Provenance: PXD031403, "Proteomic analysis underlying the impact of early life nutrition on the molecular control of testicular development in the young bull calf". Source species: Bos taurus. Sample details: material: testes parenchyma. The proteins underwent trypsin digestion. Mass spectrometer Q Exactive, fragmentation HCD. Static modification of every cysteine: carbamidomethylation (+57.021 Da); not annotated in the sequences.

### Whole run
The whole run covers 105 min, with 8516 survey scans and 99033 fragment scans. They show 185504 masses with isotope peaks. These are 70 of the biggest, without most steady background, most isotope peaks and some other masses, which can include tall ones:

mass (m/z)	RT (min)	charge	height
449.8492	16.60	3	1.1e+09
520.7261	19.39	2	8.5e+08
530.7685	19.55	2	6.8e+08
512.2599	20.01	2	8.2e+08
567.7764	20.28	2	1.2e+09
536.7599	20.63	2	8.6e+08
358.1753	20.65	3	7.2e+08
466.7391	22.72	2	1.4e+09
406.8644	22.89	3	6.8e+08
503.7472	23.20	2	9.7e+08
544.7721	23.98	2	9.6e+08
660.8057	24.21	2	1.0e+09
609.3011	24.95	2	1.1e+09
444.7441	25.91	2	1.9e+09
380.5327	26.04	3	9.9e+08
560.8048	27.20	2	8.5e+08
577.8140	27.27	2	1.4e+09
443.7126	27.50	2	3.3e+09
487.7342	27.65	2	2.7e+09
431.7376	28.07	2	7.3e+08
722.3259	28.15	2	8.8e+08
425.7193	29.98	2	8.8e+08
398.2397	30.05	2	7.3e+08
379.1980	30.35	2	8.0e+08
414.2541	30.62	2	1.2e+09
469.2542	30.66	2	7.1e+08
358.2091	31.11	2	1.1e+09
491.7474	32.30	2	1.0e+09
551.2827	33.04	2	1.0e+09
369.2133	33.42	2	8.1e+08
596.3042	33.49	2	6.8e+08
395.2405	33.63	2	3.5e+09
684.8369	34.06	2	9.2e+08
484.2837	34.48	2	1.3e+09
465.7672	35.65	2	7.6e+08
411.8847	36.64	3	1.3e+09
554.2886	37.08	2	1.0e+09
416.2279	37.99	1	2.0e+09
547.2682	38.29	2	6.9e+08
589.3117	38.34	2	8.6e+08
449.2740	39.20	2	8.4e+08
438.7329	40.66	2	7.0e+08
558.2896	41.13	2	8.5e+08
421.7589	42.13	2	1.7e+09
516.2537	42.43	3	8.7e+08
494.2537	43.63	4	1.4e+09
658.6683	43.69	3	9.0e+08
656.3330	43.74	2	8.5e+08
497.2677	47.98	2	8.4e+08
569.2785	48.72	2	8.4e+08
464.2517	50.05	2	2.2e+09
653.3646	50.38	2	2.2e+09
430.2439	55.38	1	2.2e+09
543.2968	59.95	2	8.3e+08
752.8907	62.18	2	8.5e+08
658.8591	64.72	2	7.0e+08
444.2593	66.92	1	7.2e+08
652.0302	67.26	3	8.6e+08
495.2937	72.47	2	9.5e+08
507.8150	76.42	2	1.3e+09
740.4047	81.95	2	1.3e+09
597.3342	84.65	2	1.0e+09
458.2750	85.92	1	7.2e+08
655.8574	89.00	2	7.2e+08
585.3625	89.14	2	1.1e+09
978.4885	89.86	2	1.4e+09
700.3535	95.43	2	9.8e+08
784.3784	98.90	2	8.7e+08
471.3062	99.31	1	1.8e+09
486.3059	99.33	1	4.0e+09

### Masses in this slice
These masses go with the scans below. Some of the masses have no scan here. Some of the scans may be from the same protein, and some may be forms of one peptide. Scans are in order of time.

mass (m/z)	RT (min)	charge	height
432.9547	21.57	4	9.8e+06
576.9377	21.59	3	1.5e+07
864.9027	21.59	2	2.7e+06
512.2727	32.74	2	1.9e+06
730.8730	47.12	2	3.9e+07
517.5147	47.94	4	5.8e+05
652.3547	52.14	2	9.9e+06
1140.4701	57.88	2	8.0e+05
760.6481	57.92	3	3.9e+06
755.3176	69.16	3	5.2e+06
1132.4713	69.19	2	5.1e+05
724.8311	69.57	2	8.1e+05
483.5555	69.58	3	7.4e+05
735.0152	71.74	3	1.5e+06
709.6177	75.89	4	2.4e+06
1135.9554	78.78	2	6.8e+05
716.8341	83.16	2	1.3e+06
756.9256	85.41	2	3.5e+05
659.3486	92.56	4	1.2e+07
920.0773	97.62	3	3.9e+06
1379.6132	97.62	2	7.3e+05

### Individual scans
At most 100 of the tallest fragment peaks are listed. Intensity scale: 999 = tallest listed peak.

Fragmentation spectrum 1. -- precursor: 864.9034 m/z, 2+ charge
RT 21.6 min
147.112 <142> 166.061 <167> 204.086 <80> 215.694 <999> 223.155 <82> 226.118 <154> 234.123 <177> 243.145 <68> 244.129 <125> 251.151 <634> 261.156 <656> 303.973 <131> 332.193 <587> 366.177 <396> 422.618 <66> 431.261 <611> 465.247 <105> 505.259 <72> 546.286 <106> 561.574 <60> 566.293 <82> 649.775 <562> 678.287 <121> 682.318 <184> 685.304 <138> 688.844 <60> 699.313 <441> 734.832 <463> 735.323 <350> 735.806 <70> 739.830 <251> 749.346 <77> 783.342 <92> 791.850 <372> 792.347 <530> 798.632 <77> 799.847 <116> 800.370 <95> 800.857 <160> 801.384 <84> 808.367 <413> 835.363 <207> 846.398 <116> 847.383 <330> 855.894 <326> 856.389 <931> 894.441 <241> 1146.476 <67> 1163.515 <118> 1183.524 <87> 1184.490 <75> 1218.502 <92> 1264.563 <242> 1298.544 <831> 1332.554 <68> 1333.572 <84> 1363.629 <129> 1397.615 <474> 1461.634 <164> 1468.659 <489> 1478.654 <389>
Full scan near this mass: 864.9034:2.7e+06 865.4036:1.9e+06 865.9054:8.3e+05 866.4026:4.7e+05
Peak annotations:
- y1, 147.11
- a2, 223.16
- y2-18, 243.15
- y2-17, 244.13
- b2, 251.15
- y2, 261.16
- y3, 332.19
- b3, 366.18
- y4, 431.26
- b4, 465.25
- y5, 546.29
- b5, 566.29
- b11(2+), 649.78
- y12(2+), 682.32
- b12(2+), 699.31
- b13(2+), 734.83
- y13(2+), 739.83
- b14-17(2+), 783.34
- b14(2+), 791.85
- b14(2+) iso1, 792.35
- y14-17(2+), 799.85
- y14(2+), 808.37
- y7, 835.36
- parent-18(2+), 855.89
- parent-17(2+), 856.39
- b8, 894.44
- y10-17, 1146.48
- y10, 1163.52
- b10, 1183.52
- y11, 1264.56
- b11, 1298.54
- y12, 1363.63
- b12, 1397.62
- y13-17, 1461.63
- b13, 1468.66
- y13, 1478.65
Call: IHDVTGRDCQ[+0.9840]DVANK (near certain)
Protein: Fibrinogen gamma-B chain (FGG, P12799)

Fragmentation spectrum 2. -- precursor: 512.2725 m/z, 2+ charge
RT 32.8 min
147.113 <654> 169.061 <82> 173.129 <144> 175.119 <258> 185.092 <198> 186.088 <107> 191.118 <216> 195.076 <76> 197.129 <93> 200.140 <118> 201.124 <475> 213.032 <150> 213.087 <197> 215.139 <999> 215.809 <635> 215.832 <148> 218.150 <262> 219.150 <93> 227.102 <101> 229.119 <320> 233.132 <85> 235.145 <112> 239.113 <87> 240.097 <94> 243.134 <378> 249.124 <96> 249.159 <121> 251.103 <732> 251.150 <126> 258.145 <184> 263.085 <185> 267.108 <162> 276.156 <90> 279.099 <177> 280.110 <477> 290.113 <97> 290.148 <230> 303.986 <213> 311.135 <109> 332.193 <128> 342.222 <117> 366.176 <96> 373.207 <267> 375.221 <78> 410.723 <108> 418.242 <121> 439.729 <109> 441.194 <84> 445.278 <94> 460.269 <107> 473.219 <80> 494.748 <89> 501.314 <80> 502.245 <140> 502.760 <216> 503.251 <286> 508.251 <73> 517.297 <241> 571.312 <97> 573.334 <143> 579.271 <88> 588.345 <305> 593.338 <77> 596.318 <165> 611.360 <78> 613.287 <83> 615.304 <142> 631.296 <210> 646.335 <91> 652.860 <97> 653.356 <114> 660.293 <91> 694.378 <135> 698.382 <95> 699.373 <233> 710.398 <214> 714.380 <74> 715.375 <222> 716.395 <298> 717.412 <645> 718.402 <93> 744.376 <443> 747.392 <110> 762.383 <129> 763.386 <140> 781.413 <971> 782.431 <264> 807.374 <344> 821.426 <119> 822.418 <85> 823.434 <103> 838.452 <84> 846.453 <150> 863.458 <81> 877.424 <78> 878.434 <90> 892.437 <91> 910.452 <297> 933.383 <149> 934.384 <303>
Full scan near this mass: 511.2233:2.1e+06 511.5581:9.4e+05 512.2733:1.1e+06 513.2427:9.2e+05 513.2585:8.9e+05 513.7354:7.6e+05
Peak annotations:
- y1, 147.11
- b2-17, 169.06
- b2, 186.09
- y2-18, 200.14
- y2-17, 201.12
- y2, 218.15
- y3-17, 258.15
- y4, 332.19
- y5, 445.28
- y6, 573.33
- y7, 710.40
- y8-17, 821.43
- y8, 838.45
- b9, 877.42
Call: GQQHQLGGAK (very likely)
Protein: Fibrinogen gamma-B chain (FGG, P12799)

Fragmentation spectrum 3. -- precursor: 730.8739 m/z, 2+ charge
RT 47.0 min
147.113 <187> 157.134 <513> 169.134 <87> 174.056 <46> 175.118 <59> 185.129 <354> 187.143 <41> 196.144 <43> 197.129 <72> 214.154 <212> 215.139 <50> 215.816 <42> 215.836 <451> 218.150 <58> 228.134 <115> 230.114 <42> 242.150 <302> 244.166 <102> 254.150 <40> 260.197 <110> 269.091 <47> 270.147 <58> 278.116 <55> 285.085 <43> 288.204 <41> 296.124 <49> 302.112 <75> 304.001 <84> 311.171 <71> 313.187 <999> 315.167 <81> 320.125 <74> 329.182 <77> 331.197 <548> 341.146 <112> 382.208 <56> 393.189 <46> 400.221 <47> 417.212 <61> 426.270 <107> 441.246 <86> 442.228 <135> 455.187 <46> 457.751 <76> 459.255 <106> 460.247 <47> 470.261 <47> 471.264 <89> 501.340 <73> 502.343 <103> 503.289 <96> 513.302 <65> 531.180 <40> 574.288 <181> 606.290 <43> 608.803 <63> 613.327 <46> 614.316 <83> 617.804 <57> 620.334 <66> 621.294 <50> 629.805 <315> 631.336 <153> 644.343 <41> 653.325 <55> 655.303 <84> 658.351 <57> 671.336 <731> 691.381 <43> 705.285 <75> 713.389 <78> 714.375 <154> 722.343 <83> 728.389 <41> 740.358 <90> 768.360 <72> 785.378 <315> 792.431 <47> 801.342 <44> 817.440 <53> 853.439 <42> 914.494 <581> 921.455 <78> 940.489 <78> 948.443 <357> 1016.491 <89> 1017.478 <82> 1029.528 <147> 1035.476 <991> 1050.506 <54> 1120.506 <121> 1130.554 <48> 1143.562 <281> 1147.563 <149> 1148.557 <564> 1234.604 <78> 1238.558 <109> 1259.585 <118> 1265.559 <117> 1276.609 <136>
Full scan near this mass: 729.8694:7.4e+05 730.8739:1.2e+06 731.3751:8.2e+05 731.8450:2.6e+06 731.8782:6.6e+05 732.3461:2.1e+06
Peak annotations:
- y1, 147.11
- a2, 157.13
- b2, 185.13
- int IQ-28, 214.15
- int IQ, 242.15
- int YN, 278.12
- int QIS-18, 311.17
- b3, 313.19
- int QIS, 329.18
- y3, 331.20
- int PDQ, 341.15
- y7(2+), 393.19
- b4, 426.27
- y4-18, 441.25
- y4-17, 442.23
- int NPDQ, 455.19
- y4, 459.26
- b5, 513.30
- y5, 574.29
- y11-18(2+), 629.81
- y6-18, 653.33
- b6-18, 658.35
- y6, 671.34
- y7, 785.38
- y8, 948.44
- y9, 1035.48
- b10, 1130.55
- y10, 1148.56
- y11-17, 1259.59
- y11, 1276.61
Call: AIQISYNPDQPSK (near certain)
Protein: Fibrinogen gamma-B chain (FGG, P12799)

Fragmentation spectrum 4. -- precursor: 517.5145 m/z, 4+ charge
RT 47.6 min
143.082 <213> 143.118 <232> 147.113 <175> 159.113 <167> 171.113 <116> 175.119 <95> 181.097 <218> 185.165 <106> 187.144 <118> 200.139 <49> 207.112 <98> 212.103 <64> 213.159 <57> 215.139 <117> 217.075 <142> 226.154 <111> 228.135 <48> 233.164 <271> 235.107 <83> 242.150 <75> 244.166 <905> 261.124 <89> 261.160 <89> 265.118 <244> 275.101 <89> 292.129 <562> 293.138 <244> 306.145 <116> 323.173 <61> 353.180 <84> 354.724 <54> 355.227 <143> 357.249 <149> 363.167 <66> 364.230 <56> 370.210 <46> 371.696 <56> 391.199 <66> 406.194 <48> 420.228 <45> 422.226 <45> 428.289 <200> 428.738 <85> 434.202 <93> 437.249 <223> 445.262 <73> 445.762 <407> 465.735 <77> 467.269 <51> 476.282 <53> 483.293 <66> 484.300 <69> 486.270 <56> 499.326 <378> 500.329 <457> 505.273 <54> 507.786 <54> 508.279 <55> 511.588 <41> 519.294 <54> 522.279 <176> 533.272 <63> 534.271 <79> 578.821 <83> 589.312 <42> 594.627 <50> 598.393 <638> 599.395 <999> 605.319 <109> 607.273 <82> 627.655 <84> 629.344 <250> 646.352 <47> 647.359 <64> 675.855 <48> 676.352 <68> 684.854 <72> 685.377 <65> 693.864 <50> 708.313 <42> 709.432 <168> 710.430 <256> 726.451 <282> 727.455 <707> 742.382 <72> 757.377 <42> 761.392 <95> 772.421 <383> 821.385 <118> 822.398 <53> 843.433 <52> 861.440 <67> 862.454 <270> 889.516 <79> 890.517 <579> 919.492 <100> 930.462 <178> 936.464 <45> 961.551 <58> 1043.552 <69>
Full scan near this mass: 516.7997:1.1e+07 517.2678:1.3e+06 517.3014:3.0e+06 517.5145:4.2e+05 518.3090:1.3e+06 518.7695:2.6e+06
Peak annotations:
- y1, 175.12
- a2, 215.14
- y6(2+), 371.70
- y14(4+), 420.23
- y8(2+), 465.74
- y4, 476.28
- y9(2+), 522.28
- y10(2+), 578.82
- y5, 605.32
- y11(2+), 629.34
- y12-18(2+), 684.85
- y12(2+), 693.86
- y6, 742.38
- y7, 843.43
- y8, 930.46
- y9, 1043.55
Call: EIM[+15.9949]KYETLISTHESTIR (very likely)
Protein: Fibrinogen gamma-B chain (FGG, P12799)

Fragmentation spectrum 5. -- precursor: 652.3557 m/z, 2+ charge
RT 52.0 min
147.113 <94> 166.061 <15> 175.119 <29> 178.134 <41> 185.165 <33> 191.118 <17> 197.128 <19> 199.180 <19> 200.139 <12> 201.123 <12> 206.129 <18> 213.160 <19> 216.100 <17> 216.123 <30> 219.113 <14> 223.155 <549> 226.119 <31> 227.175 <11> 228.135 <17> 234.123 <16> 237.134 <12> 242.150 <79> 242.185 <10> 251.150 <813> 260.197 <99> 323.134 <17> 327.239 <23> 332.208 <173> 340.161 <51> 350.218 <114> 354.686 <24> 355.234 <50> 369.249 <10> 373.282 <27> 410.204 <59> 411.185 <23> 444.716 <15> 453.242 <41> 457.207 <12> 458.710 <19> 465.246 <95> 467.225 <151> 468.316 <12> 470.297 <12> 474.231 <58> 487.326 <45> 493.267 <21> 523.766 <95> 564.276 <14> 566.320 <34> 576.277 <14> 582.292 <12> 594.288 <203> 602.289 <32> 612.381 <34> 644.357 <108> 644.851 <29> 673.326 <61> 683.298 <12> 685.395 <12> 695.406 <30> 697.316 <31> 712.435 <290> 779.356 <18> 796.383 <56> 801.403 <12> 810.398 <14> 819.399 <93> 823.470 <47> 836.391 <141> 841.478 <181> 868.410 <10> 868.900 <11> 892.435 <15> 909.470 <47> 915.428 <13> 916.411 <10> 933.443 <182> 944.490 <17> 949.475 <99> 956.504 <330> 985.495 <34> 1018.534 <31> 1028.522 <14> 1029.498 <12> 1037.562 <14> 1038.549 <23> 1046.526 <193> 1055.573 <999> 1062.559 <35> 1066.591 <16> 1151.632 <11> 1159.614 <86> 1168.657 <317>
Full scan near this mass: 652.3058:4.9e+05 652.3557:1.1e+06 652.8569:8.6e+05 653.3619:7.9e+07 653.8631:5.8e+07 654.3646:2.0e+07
Peak annotations:
- y1, 175.12
- b3, 242.15
- a4, 327.24
- b4, 355.23
- y4-17, 457.21
- b5, 468.32
- y4, 474.23
- y5, 602.29
- y6, 673.33
- y7, 836.39
- y8, 949.48
- y9, 1062.56
Call: AAVILYAQPSDR (very likely)
Protein: C1QTNF6 protein (C1QTNF6, A7E2Z1)

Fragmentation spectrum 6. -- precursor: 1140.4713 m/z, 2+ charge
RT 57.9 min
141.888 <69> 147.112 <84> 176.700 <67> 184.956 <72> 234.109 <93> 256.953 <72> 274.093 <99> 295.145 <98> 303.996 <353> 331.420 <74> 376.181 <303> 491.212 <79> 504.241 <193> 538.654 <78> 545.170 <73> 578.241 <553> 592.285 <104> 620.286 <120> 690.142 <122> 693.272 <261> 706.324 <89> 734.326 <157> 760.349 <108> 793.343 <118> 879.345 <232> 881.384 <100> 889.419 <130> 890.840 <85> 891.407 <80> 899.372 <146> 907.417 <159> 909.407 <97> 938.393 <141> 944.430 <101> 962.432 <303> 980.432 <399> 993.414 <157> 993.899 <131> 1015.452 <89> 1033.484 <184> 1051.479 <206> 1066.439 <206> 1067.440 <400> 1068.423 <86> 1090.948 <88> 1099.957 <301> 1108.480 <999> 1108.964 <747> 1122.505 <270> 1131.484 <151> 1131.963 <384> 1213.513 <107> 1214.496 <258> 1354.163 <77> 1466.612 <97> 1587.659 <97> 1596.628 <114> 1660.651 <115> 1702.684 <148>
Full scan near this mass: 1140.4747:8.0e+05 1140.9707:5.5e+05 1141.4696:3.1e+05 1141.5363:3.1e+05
Peak annotations:
- y1, 147.11
- b2, 295.15
- y3, 376.18
- y4, 491.21
- y5, 578.24
- a5, 592.29
- b5, 620.29
- y6, 693.27
- b6, 734.33
- y7, 879.35
- y15-17(2+), 890.84
- y15(2+), 899.37
- b8, 938.39
- y17(2+), 993.41
- b9, 1066.44
- y9, 1067.44
- parent-18(2+), 1131.48
- parent-17(2+), 1131.96
- b10, 1213.51
- y10, 1214.50
- b13, 1587.66
- y14, 1660.65
- b14, 1702.68
Call: FFTSHNGM[+15.9949]QFSTWDSDNDK (near certain)
Protein: Fibrinogen gamma-B chain (FGG, P12799)

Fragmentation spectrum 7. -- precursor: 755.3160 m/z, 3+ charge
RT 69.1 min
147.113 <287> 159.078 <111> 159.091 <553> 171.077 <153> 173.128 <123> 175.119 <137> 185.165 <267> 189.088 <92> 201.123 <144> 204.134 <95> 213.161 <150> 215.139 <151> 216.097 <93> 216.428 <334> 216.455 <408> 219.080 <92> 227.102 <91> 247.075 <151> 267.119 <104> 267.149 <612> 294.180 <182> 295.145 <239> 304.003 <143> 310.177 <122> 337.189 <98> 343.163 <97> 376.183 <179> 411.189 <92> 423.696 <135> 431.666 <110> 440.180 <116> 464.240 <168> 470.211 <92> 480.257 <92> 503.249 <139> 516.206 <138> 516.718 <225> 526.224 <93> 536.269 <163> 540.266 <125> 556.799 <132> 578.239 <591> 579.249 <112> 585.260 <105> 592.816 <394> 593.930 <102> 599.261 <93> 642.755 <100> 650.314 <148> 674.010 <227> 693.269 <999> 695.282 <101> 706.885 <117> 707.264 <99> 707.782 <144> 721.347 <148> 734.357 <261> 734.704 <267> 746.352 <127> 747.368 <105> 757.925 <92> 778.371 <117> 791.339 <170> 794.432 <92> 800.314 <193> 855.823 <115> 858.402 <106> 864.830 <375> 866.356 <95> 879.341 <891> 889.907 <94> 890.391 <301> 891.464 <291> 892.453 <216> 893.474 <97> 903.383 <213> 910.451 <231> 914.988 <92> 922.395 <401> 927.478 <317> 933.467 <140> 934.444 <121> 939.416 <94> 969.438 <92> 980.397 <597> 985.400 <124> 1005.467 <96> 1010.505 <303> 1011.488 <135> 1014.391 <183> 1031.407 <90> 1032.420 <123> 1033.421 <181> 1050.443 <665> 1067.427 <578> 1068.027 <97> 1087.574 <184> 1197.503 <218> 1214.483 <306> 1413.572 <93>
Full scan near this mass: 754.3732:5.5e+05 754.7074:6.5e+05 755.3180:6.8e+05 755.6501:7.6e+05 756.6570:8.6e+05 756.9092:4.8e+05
Against scan 6, the neutral mass is about 16.00 Da lighter. Shared peaks include scan 6's b2, y1, y3, y5, y6, y7, y9 and y10. Shifted by that mass, divided by the ion's charge: that scan's b8 to 922.40, b9 to 1050.44, b10 to 1197.50, y17(2+) to 985.40.
Peak annotations:
- y1, 147.11
- imm W, 159.09
- int TS-18, 171.08
- int TS, 189.09
- a2, 267.15
- b2, 295.15
- y3, 376.18
- y7-17(2+), 431.67
- y7(2+), 440.18
- b9-18(2+), 516.72
- y5, 578.24
- b10(2+), 599.26
- y6, 693.27
- b7, 791.34
- y7, 879.34
- b8, 922.40
- y8, 980.40
- y17(2+), 985.40
- b9-18, 1032.42
- b9-17, 1033.42
- b9, 1050.44
- y9, 1067.43
- b10, 1197.50
- y10, 1214.48
Call: FFTSHNGMQFSTWDSDNDK (near certain)
Protein: Fibrinogen gamma-B chain (FGG, P12799)

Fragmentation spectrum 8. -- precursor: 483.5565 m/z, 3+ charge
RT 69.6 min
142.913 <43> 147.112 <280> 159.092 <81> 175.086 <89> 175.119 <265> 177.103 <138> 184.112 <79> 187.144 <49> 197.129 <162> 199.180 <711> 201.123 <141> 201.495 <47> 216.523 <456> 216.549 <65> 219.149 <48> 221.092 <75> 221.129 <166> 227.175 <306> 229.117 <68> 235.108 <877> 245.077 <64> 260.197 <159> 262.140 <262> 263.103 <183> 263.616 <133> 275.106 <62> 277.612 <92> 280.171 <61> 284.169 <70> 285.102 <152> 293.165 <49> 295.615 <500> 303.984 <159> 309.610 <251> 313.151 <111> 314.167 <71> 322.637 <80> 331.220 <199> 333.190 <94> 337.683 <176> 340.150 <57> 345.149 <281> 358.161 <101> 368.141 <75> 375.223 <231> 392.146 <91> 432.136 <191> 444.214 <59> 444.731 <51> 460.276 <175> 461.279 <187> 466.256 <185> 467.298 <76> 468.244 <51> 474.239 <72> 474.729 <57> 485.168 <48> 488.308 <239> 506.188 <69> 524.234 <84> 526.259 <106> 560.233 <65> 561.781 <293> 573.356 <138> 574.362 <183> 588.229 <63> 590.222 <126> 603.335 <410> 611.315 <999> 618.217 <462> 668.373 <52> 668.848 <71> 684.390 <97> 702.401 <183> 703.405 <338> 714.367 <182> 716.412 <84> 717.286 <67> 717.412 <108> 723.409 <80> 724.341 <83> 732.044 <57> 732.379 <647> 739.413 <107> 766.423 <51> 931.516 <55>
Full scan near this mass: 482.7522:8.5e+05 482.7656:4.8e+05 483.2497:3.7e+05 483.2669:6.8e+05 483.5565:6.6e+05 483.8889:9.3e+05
Peak annotations:
- y1, 147.11
- imm W, 159.09
- y2, 262.14
- b2, 285.10
- y5-18(2+), 293.17
- b4(2+), 309.61
- int EDI-18, 340.15
- int EDI, 358.16
- b3-64, 368.14
- y3, 375.22
- b3, 432.14
- y4, 488.31
- a4, 590.22
- y5, 603.34
- b4, 618.22
- y6-18, 714.37
- b5, 717.29
- y6, 732.38
Call: M[+15.9949]HM[+15.9949]WVEDILDK (near certain)
Protein: Prenylcysteine oxidase 1 (PCYOX1, F1N2K1)
Probable co-eluting peptide: DFEIAELK (2+), giving y2 260.20, b2 263.10, b3 392.15, y4 460.28, y5 573.36, y6 702.40

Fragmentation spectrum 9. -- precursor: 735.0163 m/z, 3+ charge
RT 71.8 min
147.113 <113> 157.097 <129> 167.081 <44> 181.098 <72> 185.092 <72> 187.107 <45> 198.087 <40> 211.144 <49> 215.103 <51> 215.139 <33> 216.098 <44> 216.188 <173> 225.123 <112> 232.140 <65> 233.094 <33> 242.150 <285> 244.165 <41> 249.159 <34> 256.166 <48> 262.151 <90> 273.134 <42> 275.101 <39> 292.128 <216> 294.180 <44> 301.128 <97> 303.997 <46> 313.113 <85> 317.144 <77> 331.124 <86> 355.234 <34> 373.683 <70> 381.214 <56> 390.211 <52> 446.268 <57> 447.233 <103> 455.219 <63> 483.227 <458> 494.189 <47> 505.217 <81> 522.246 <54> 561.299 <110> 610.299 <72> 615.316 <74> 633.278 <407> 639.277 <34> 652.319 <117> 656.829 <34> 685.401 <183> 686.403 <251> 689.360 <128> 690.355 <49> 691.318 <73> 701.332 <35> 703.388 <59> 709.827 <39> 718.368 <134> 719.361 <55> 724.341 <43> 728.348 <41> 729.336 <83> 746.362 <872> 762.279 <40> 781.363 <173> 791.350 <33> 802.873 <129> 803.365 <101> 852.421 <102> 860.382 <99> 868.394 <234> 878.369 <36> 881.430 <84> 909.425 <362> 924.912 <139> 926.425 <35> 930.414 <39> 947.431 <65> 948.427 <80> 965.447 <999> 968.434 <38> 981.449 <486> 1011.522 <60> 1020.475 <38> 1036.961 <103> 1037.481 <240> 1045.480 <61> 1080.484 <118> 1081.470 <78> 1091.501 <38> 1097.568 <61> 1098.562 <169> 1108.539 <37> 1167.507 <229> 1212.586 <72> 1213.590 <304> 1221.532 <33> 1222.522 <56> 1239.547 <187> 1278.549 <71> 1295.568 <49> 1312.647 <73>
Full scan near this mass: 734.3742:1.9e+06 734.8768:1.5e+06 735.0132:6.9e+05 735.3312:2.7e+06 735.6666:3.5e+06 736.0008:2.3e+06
Peak annotations:
- y1, 147.11
- b2-17, 225.12
- b2, 242.15
- y2, 294.18
- b3, 355.23
- y3, 381.21
- y5, 615.32
- y12(2+), 652.32
- y13(2+), 709.83
- b13-18(2+), 728.35
- parent-17(3+), 729.34
- y14(2+), 802.87
- y15(2+), 860.38
- y16(2+), 924.91
- y17(2+), 981.45
- y18-17(2+), 1036.96
- y18(2+), 1045.48
Call: IQLEDWN[+0.9840]GRTSTADYASFK (very likely)
Protein: Fibrinogen gamma-B chain (FGG, P12799)

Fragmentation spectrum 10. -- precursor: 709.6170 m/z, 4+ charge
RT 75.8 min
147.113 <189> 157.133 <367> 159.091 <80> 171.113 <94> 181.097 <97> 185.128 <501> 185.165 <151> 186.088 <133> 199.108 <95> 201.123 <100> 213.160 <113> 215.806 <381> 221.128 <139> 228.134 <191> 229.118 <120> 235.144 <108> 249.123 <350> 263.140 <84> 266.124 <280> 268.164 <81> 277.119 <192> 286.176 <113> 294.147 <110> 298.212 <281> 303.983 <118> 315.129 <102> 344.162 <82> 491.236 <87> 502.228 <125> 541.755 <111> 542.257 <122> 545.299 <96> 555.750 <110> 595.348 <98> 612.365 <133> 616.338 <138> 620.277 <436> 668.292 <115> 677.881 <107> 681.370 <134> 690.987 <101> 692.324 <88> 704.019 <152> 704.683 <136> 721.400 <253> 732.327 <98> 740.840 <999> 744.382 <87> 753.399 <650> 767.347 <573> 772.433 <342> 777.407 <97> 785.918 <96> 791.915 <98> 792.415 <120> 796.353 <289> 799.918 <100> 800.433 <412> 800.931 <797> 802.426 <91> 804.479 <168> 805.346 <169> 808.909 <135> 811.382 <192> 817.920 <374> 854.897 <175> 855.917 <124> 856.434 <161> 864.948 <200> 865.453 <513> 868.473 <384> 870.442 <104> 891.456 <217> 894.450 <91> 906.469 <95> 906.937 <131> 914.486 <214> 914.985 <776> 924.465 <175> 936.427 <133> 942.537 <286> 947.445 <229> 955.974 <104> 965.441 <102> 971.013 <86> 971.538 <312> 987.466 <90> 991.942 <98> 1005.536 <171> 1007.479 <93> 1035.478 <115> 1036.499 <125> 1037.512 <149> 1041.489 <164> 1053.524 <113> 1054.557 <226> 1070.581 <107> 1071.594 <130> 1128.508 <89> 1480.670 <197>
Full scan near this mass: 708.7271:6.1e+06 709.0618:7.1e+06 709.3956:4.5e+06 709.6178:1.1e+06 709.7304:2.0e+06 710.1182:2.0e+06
Peak annotations:
- y1, 147.11
- a2, 157.13
- b2, 185.13
- b3-18, 268.16
- y2-17, 277.12
- b3, 286.18
- y2, 294.15
- int GQE, 315.13
- b6-17, 595.35
- b6, 612.37
- y12(2+), 681.37
- y14-64(2+), 721.40
- y14(2+), 753.40
- y15-64(2+), 785.92
- y15-18(2+), 808.91
- y15(2+), 817.92
- y7, 868.47
- y16(2+), 891.46
- y17(2+), 955.97
- y8, 1005.54
- b10-17, 1037.51
- b10, 1054.56
Call: LATLNVQGQEFESGGSVIHPLNLHM[+15.9949]K (very likely)
Protein: Prenylcysteine oxidase 1 (PCYOX1, F1N2K1)

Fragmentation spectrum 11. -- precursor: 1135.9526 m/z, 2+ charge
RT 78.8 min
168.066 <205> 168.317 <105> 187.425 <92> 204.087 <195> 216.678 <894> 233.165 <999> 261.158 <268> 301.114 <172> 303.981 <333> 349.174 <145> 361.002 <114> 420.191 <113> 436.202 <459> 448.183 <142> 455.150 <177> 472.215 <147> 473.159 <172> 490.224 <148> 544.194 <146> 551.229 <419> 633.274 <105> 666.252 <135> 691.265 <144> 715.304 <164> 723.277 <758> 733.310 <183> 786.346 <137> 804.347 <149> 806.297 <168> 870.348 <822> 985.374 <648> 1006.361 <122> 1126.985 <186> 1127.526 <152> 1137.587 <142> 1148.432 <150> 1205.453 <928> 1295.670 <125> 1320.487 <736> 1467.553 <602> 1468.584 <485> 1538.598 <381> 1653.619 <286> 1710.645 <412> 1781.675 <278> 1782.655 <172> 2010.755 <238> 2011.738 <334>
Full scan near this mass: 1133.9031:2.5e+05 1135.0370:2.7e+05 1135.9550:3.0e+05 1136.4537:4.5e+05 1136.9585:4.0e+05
Peak annotations:
- a2, 233.17
- b2, 261.16
- int GGDA, 301.11
- y3, 349.17
- y4, 436.20
- b5-18, 472.22
- b5, 490.22
- y5, 551.23
- y6, 666.25
- b8-18, 715.30
- y7, 723.28
- b8, 733.31
- b9-18, 786.35
- b9, 804.35
- y8, 870.35
- y9, 985.37
- y10, 1148.43
- y11, 1205.45
- y12, 1320.49
- y13, 1467.55
- y14, 1538.60
- y15, 1653.62
- y16, 1710.65
- y17, 1781.68
- y20, 2010.76
Call: FIGGDAGDAFDGYDFGDDSSDK (near certain)
Protein: Fibrinogen gamma-B chain (FGG, P12799)

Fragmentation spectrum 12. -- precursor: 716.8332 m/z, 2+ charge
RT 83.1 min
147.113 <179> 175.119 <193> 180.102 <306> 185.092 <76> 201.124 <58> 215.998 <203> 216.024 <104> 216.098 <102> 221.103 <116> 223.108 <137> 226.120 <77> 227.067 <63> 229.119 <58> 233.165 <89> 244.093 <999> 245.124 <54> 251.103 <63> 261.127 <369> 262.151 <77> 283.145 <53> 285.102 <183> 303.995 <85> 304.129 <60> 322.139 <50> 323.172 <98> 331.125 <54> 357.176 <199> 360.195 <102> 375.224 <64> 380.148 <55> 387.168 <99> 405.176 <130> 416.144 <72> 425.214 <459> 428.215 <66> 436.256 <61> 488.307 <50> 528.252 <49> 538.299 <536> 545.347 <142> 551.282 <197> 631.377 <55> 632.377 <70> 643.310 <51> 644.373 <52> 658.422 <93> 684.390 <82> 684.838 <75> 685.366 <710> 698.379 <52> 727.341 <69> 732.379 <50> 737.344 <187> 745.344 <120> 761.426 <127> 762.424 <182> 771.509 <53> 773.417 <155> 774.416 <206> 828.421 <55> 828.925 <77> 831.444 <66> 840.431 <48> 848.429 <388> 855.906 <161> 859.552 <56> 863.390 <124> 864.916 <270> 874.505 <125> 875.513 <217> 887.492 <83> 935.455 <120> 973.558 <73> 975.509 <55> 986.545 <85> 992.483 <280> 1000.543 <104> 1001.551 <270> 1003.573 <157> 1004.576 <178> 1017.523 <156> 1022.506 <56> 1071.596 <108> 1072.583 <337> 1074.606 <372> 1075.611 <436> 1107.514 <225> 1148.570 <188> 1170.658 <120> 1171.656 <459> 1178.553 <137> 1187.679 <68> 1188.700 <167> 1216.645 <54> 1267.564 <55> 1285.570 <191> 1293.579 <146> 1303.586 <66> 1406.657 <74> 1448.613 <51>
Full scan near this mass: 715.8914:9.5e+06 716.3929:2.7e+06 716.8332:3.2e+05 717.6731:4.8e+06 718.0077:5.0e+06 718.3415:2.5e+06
Against scan 8, this peptide measures about 16.00 Da lighter. Recurring here: that scan's b2, y1, y3, y4 and y6. Moved by the same mass: that scan's b3 to 416.14.
Peak annotations:
- y1, 147.11
- b2-64, 221.10
- b2, 285.10
- y3, 375.22
- b3, 416.14
- y4, 488.31
- y10(2+), 643.31
- parent-64(2+), 684.84
- y6, 732.38
- y7, 831.44
- y8, 1017.52
- y9, 1148.57
Call: M[+15.9949]HMWVEDILDK (very likely)
Protein: Prenylcysteine oxidase 1 (PCYOX1, F1N2K1)

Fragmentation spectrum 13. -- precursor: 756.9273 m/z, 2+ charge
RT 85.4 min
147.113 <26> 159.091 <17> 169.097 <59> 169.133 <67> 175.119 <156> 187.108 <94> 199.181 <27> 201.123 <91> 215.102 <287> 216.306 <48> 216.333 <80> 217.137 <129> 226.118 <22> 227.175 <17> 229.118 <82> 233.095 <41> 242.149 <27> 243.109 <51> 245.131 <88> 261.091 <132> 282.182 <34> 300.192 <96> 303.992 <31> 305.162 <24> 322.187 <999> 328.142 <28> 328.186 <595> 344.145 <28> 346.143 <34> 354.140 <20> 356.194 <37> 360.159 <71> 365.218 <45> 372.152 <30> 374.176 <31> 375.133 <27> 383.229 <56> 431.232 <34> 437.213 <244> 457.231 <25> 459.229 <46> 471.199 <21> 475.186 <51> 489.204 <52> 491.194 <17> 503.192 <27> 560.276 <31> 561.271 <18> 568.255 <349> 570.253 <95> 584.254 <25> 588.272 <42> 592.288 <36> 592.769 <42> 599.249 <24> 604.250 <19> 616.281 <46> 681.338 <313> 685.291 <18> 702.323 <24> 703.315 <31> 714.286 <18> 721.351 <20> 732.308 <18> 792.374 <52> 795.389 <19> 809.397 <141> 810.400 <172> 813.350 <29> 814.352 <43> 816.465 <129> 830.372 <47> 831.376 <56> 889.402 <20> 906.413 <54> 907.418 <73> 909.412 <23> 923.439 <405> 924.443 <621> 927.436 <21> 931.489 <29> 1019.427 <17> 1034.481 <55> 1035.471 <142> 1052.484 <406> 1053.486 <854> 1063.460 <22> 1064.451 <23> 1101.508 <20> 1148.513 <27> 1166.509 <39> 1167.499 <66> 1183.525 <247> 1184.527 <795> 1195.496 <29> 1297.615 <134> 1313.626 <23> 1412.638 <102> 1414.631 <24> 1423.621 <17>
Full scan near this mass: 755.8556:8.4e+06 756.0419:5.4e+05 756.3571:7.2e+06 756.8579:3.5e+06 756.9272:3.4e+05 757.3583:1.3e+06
Peak annotations:
- y1, 147.11
- y2-17, 187.11
- a2, 199.18
- b2, 227.18
- y8, 816.47
- y9, 931.49
Call: ILQNLDPPFSIAGK (toss-up)
Protein: RNA binding motif protein 6 (RBM6, E1BC65), if the peptide is right
Probable co-eluting peptide: VDIMENQIMDFR (2+), giving y1 175.12, b2 215.10, y2 322.19, b3 328.19, y3 437.21, b4 459.23, y4 568.26, b5 588.27, y5 681.34, y6 809.40, b7 830.37, y7 923.44, y8 1052.48, y9 1183.53

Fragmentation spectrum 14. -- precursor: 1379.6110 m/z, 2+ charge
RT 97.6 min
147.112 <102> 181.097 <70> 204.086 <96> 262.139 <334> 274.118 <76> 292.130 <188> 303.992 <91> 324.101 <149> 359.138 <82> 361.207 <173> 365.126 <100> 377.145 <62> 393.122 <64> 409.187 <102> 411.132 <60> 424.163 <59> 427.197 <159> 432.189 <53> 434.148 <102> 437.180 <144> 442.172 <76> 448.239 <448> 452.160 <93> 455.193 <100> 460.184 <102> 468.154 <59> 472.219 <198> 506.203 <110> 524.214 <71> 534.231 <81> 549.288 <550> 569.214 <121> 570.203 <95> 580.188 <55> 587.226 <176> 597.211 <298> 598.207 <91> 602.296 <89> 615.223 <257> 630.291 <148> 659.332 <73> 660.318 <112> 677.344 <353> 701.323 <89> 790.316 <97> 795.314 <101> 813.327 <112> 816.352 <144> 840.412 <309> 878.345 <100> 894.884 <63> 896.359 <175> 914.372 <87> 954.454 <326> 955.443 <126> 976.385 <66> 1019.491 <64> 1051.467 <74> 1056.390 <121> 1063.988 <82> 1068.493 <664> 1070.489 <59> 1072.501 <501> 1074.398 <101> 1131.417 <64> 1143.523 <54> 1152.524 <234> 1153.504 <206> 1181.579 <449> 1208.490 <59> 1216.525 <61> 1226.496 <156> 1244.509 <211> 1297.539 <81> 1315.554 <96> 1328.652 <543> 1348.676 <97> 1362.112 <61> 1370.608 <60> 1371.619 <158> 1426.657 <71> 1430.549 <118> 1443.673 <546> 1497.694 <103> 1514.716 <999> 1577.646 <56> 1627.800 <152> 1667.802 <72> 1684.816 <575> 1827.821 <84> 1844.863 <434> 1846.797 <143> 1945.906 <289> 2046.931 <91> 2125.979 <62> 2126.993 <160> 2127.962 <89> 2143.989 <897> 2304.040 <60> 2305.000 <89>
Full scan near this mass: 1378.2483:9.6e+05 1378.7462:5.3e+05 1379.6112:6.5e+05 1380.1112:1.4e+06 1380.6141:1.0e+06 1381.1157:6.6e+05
Peak annotations:
- y1, 147.11
- y2, 262.14
- b3-18, 274.12
- b3, 292.13
- int YC, 324.10
- int CPT, 359.14
- y3, 361.21
- int SYC-18, 393.12
- int SYC, 411.13
- a4, 427.20
- int TCGI, 432.19
- b4-18, 437.18
- y4, 448.24
- b4, 455.19
- int CPTT, 460.18
- int GSYC, 468.15
- y5, 549.29
- a5, 587.23
- b5-18, 597.21
- b5, 615.22
- int PTTCGI, 630.29
- y6-18, 659.33
- y6-17, 660.32
- y6, 677.34
- b7-18, 795.31
- b7, 813.33
- y7, 840.41
- b8-18, 896.36
- b8, 914.37
- y8, 954.45
- y9-17, 1051.47
- b9-18, 1056.39
- y19-17(2+), 1063.99
- y9, 1068.49
- y19(2+), 1072.50
- b9, 1074.40
- b10, 1131.42
- y20-18(2+), 1143.52
- y20(2+), 1152.52
- y10, 1181.58
- b11-18, 1226.50
- b11, 1244.51
- b12-18, 1297.54
- b12, 1315.55
- y11, 1328.65
- parent-18(2+), 1370.61
- y12-17, 1426.66
- b13, 1430.55
- y12, 1443.67
- y13-17, 1497.69
- y13, 1514.72
- b14, 1577.65
- y14, 1627.80
- y15-17, 1667.80
- y15, 1684.82
- y16-17, 1827.82
- y16, 1844.86
- y17, 1945.91
- y18, 2046.93
- y19-18, 2125.98
- y19-17, 2126.99
- y19, 2143.99
- y20, 2304.04
Call: FGSYCPTTCGIADFLNNYQTSVDK (near certain)
Protein: Fibrinogen gamma-B chain (FGG, P12799)

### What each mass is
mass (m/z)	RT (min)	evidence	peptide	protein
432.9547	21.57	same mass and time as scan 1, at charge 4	IHDVTGRDCQ[+0.9840]DVANK	FGG
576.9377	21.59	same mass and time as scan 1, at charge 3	IHDVTGRDCQ[+0.9840]DVANK	FGG
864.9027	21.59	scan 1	IHDVTGRDCQ[+0.9840]DVANK	FGG
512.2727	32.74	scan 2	GQQHQLGGAK	FGG
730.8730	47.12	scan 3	AIQISYNPDQPSK	FGG
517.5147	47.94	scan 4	EIM[+15.9949]KYETLISTHESTIR	FGG
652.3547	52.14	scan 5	AAVILYAQPSDR	C1QTNF6
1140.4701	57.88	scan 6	FFTSHNGM[+15.9949]QFSTWDSDNDK	FGG
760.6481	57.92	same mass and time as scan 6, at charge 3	FFTSHNGM[+15.9949]QFSTWDSDNDK	FGG
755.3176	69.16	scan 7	FFTSHNGMQFSTWDSDNDK	FGG
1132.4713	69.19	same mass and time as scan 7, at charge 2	FFTSHNGMQFSTWDSDNDK	FGG
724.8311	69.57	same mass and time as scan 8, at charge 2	M[+15.9949]HM[+15.9949]WVEDILDK	PCYOX1
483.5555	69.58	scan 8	M[+15.9949]HM[+15.9949]WVEDILDK	PCYOX1
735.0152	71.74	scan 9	IQLEDWN[+0.9840]GRTSTADYASFK	FGG
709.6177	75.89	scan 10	LATLNVQGQEFESGGSVIHPLNLHM[+15.9949]K	PCYOX1
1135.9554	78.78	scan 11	FIGGDAGDAFDGYDFGDDSSDK	FGG
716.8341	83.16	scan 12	M[+15.9949]HMWVEDILDK	PCYOX1
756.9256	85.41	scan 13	ILQNLDPPFSIAGK (only a guess)	RBM6, if the peptide is right
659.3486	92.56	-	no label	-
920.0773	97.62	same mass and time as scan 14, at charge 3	FGSYCPTTCGIADFLNNYQTSVDK	FGG
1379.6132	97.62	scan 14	FGSYCPTTCGIADFLNNYQTSVDK	FGG

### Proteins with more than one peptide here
- Scans 1, 2, 3, 4, 6, 7, 9, 11 and 14: 8 peptides of Fibrinogen gamma-B chain (FGG, P12799). These scans cover residues 39-62, 87-99, 116-132, 169-183, 273-291, 306-346 and 422-431 of its 444 residues.
- Scans 8, 10 and 12: 2 peptides of Prenylcysteine oxidase 1 (PCYOX1, F1N2K1). These scans cover residues 78-103 and 155-165 of its 508 residues.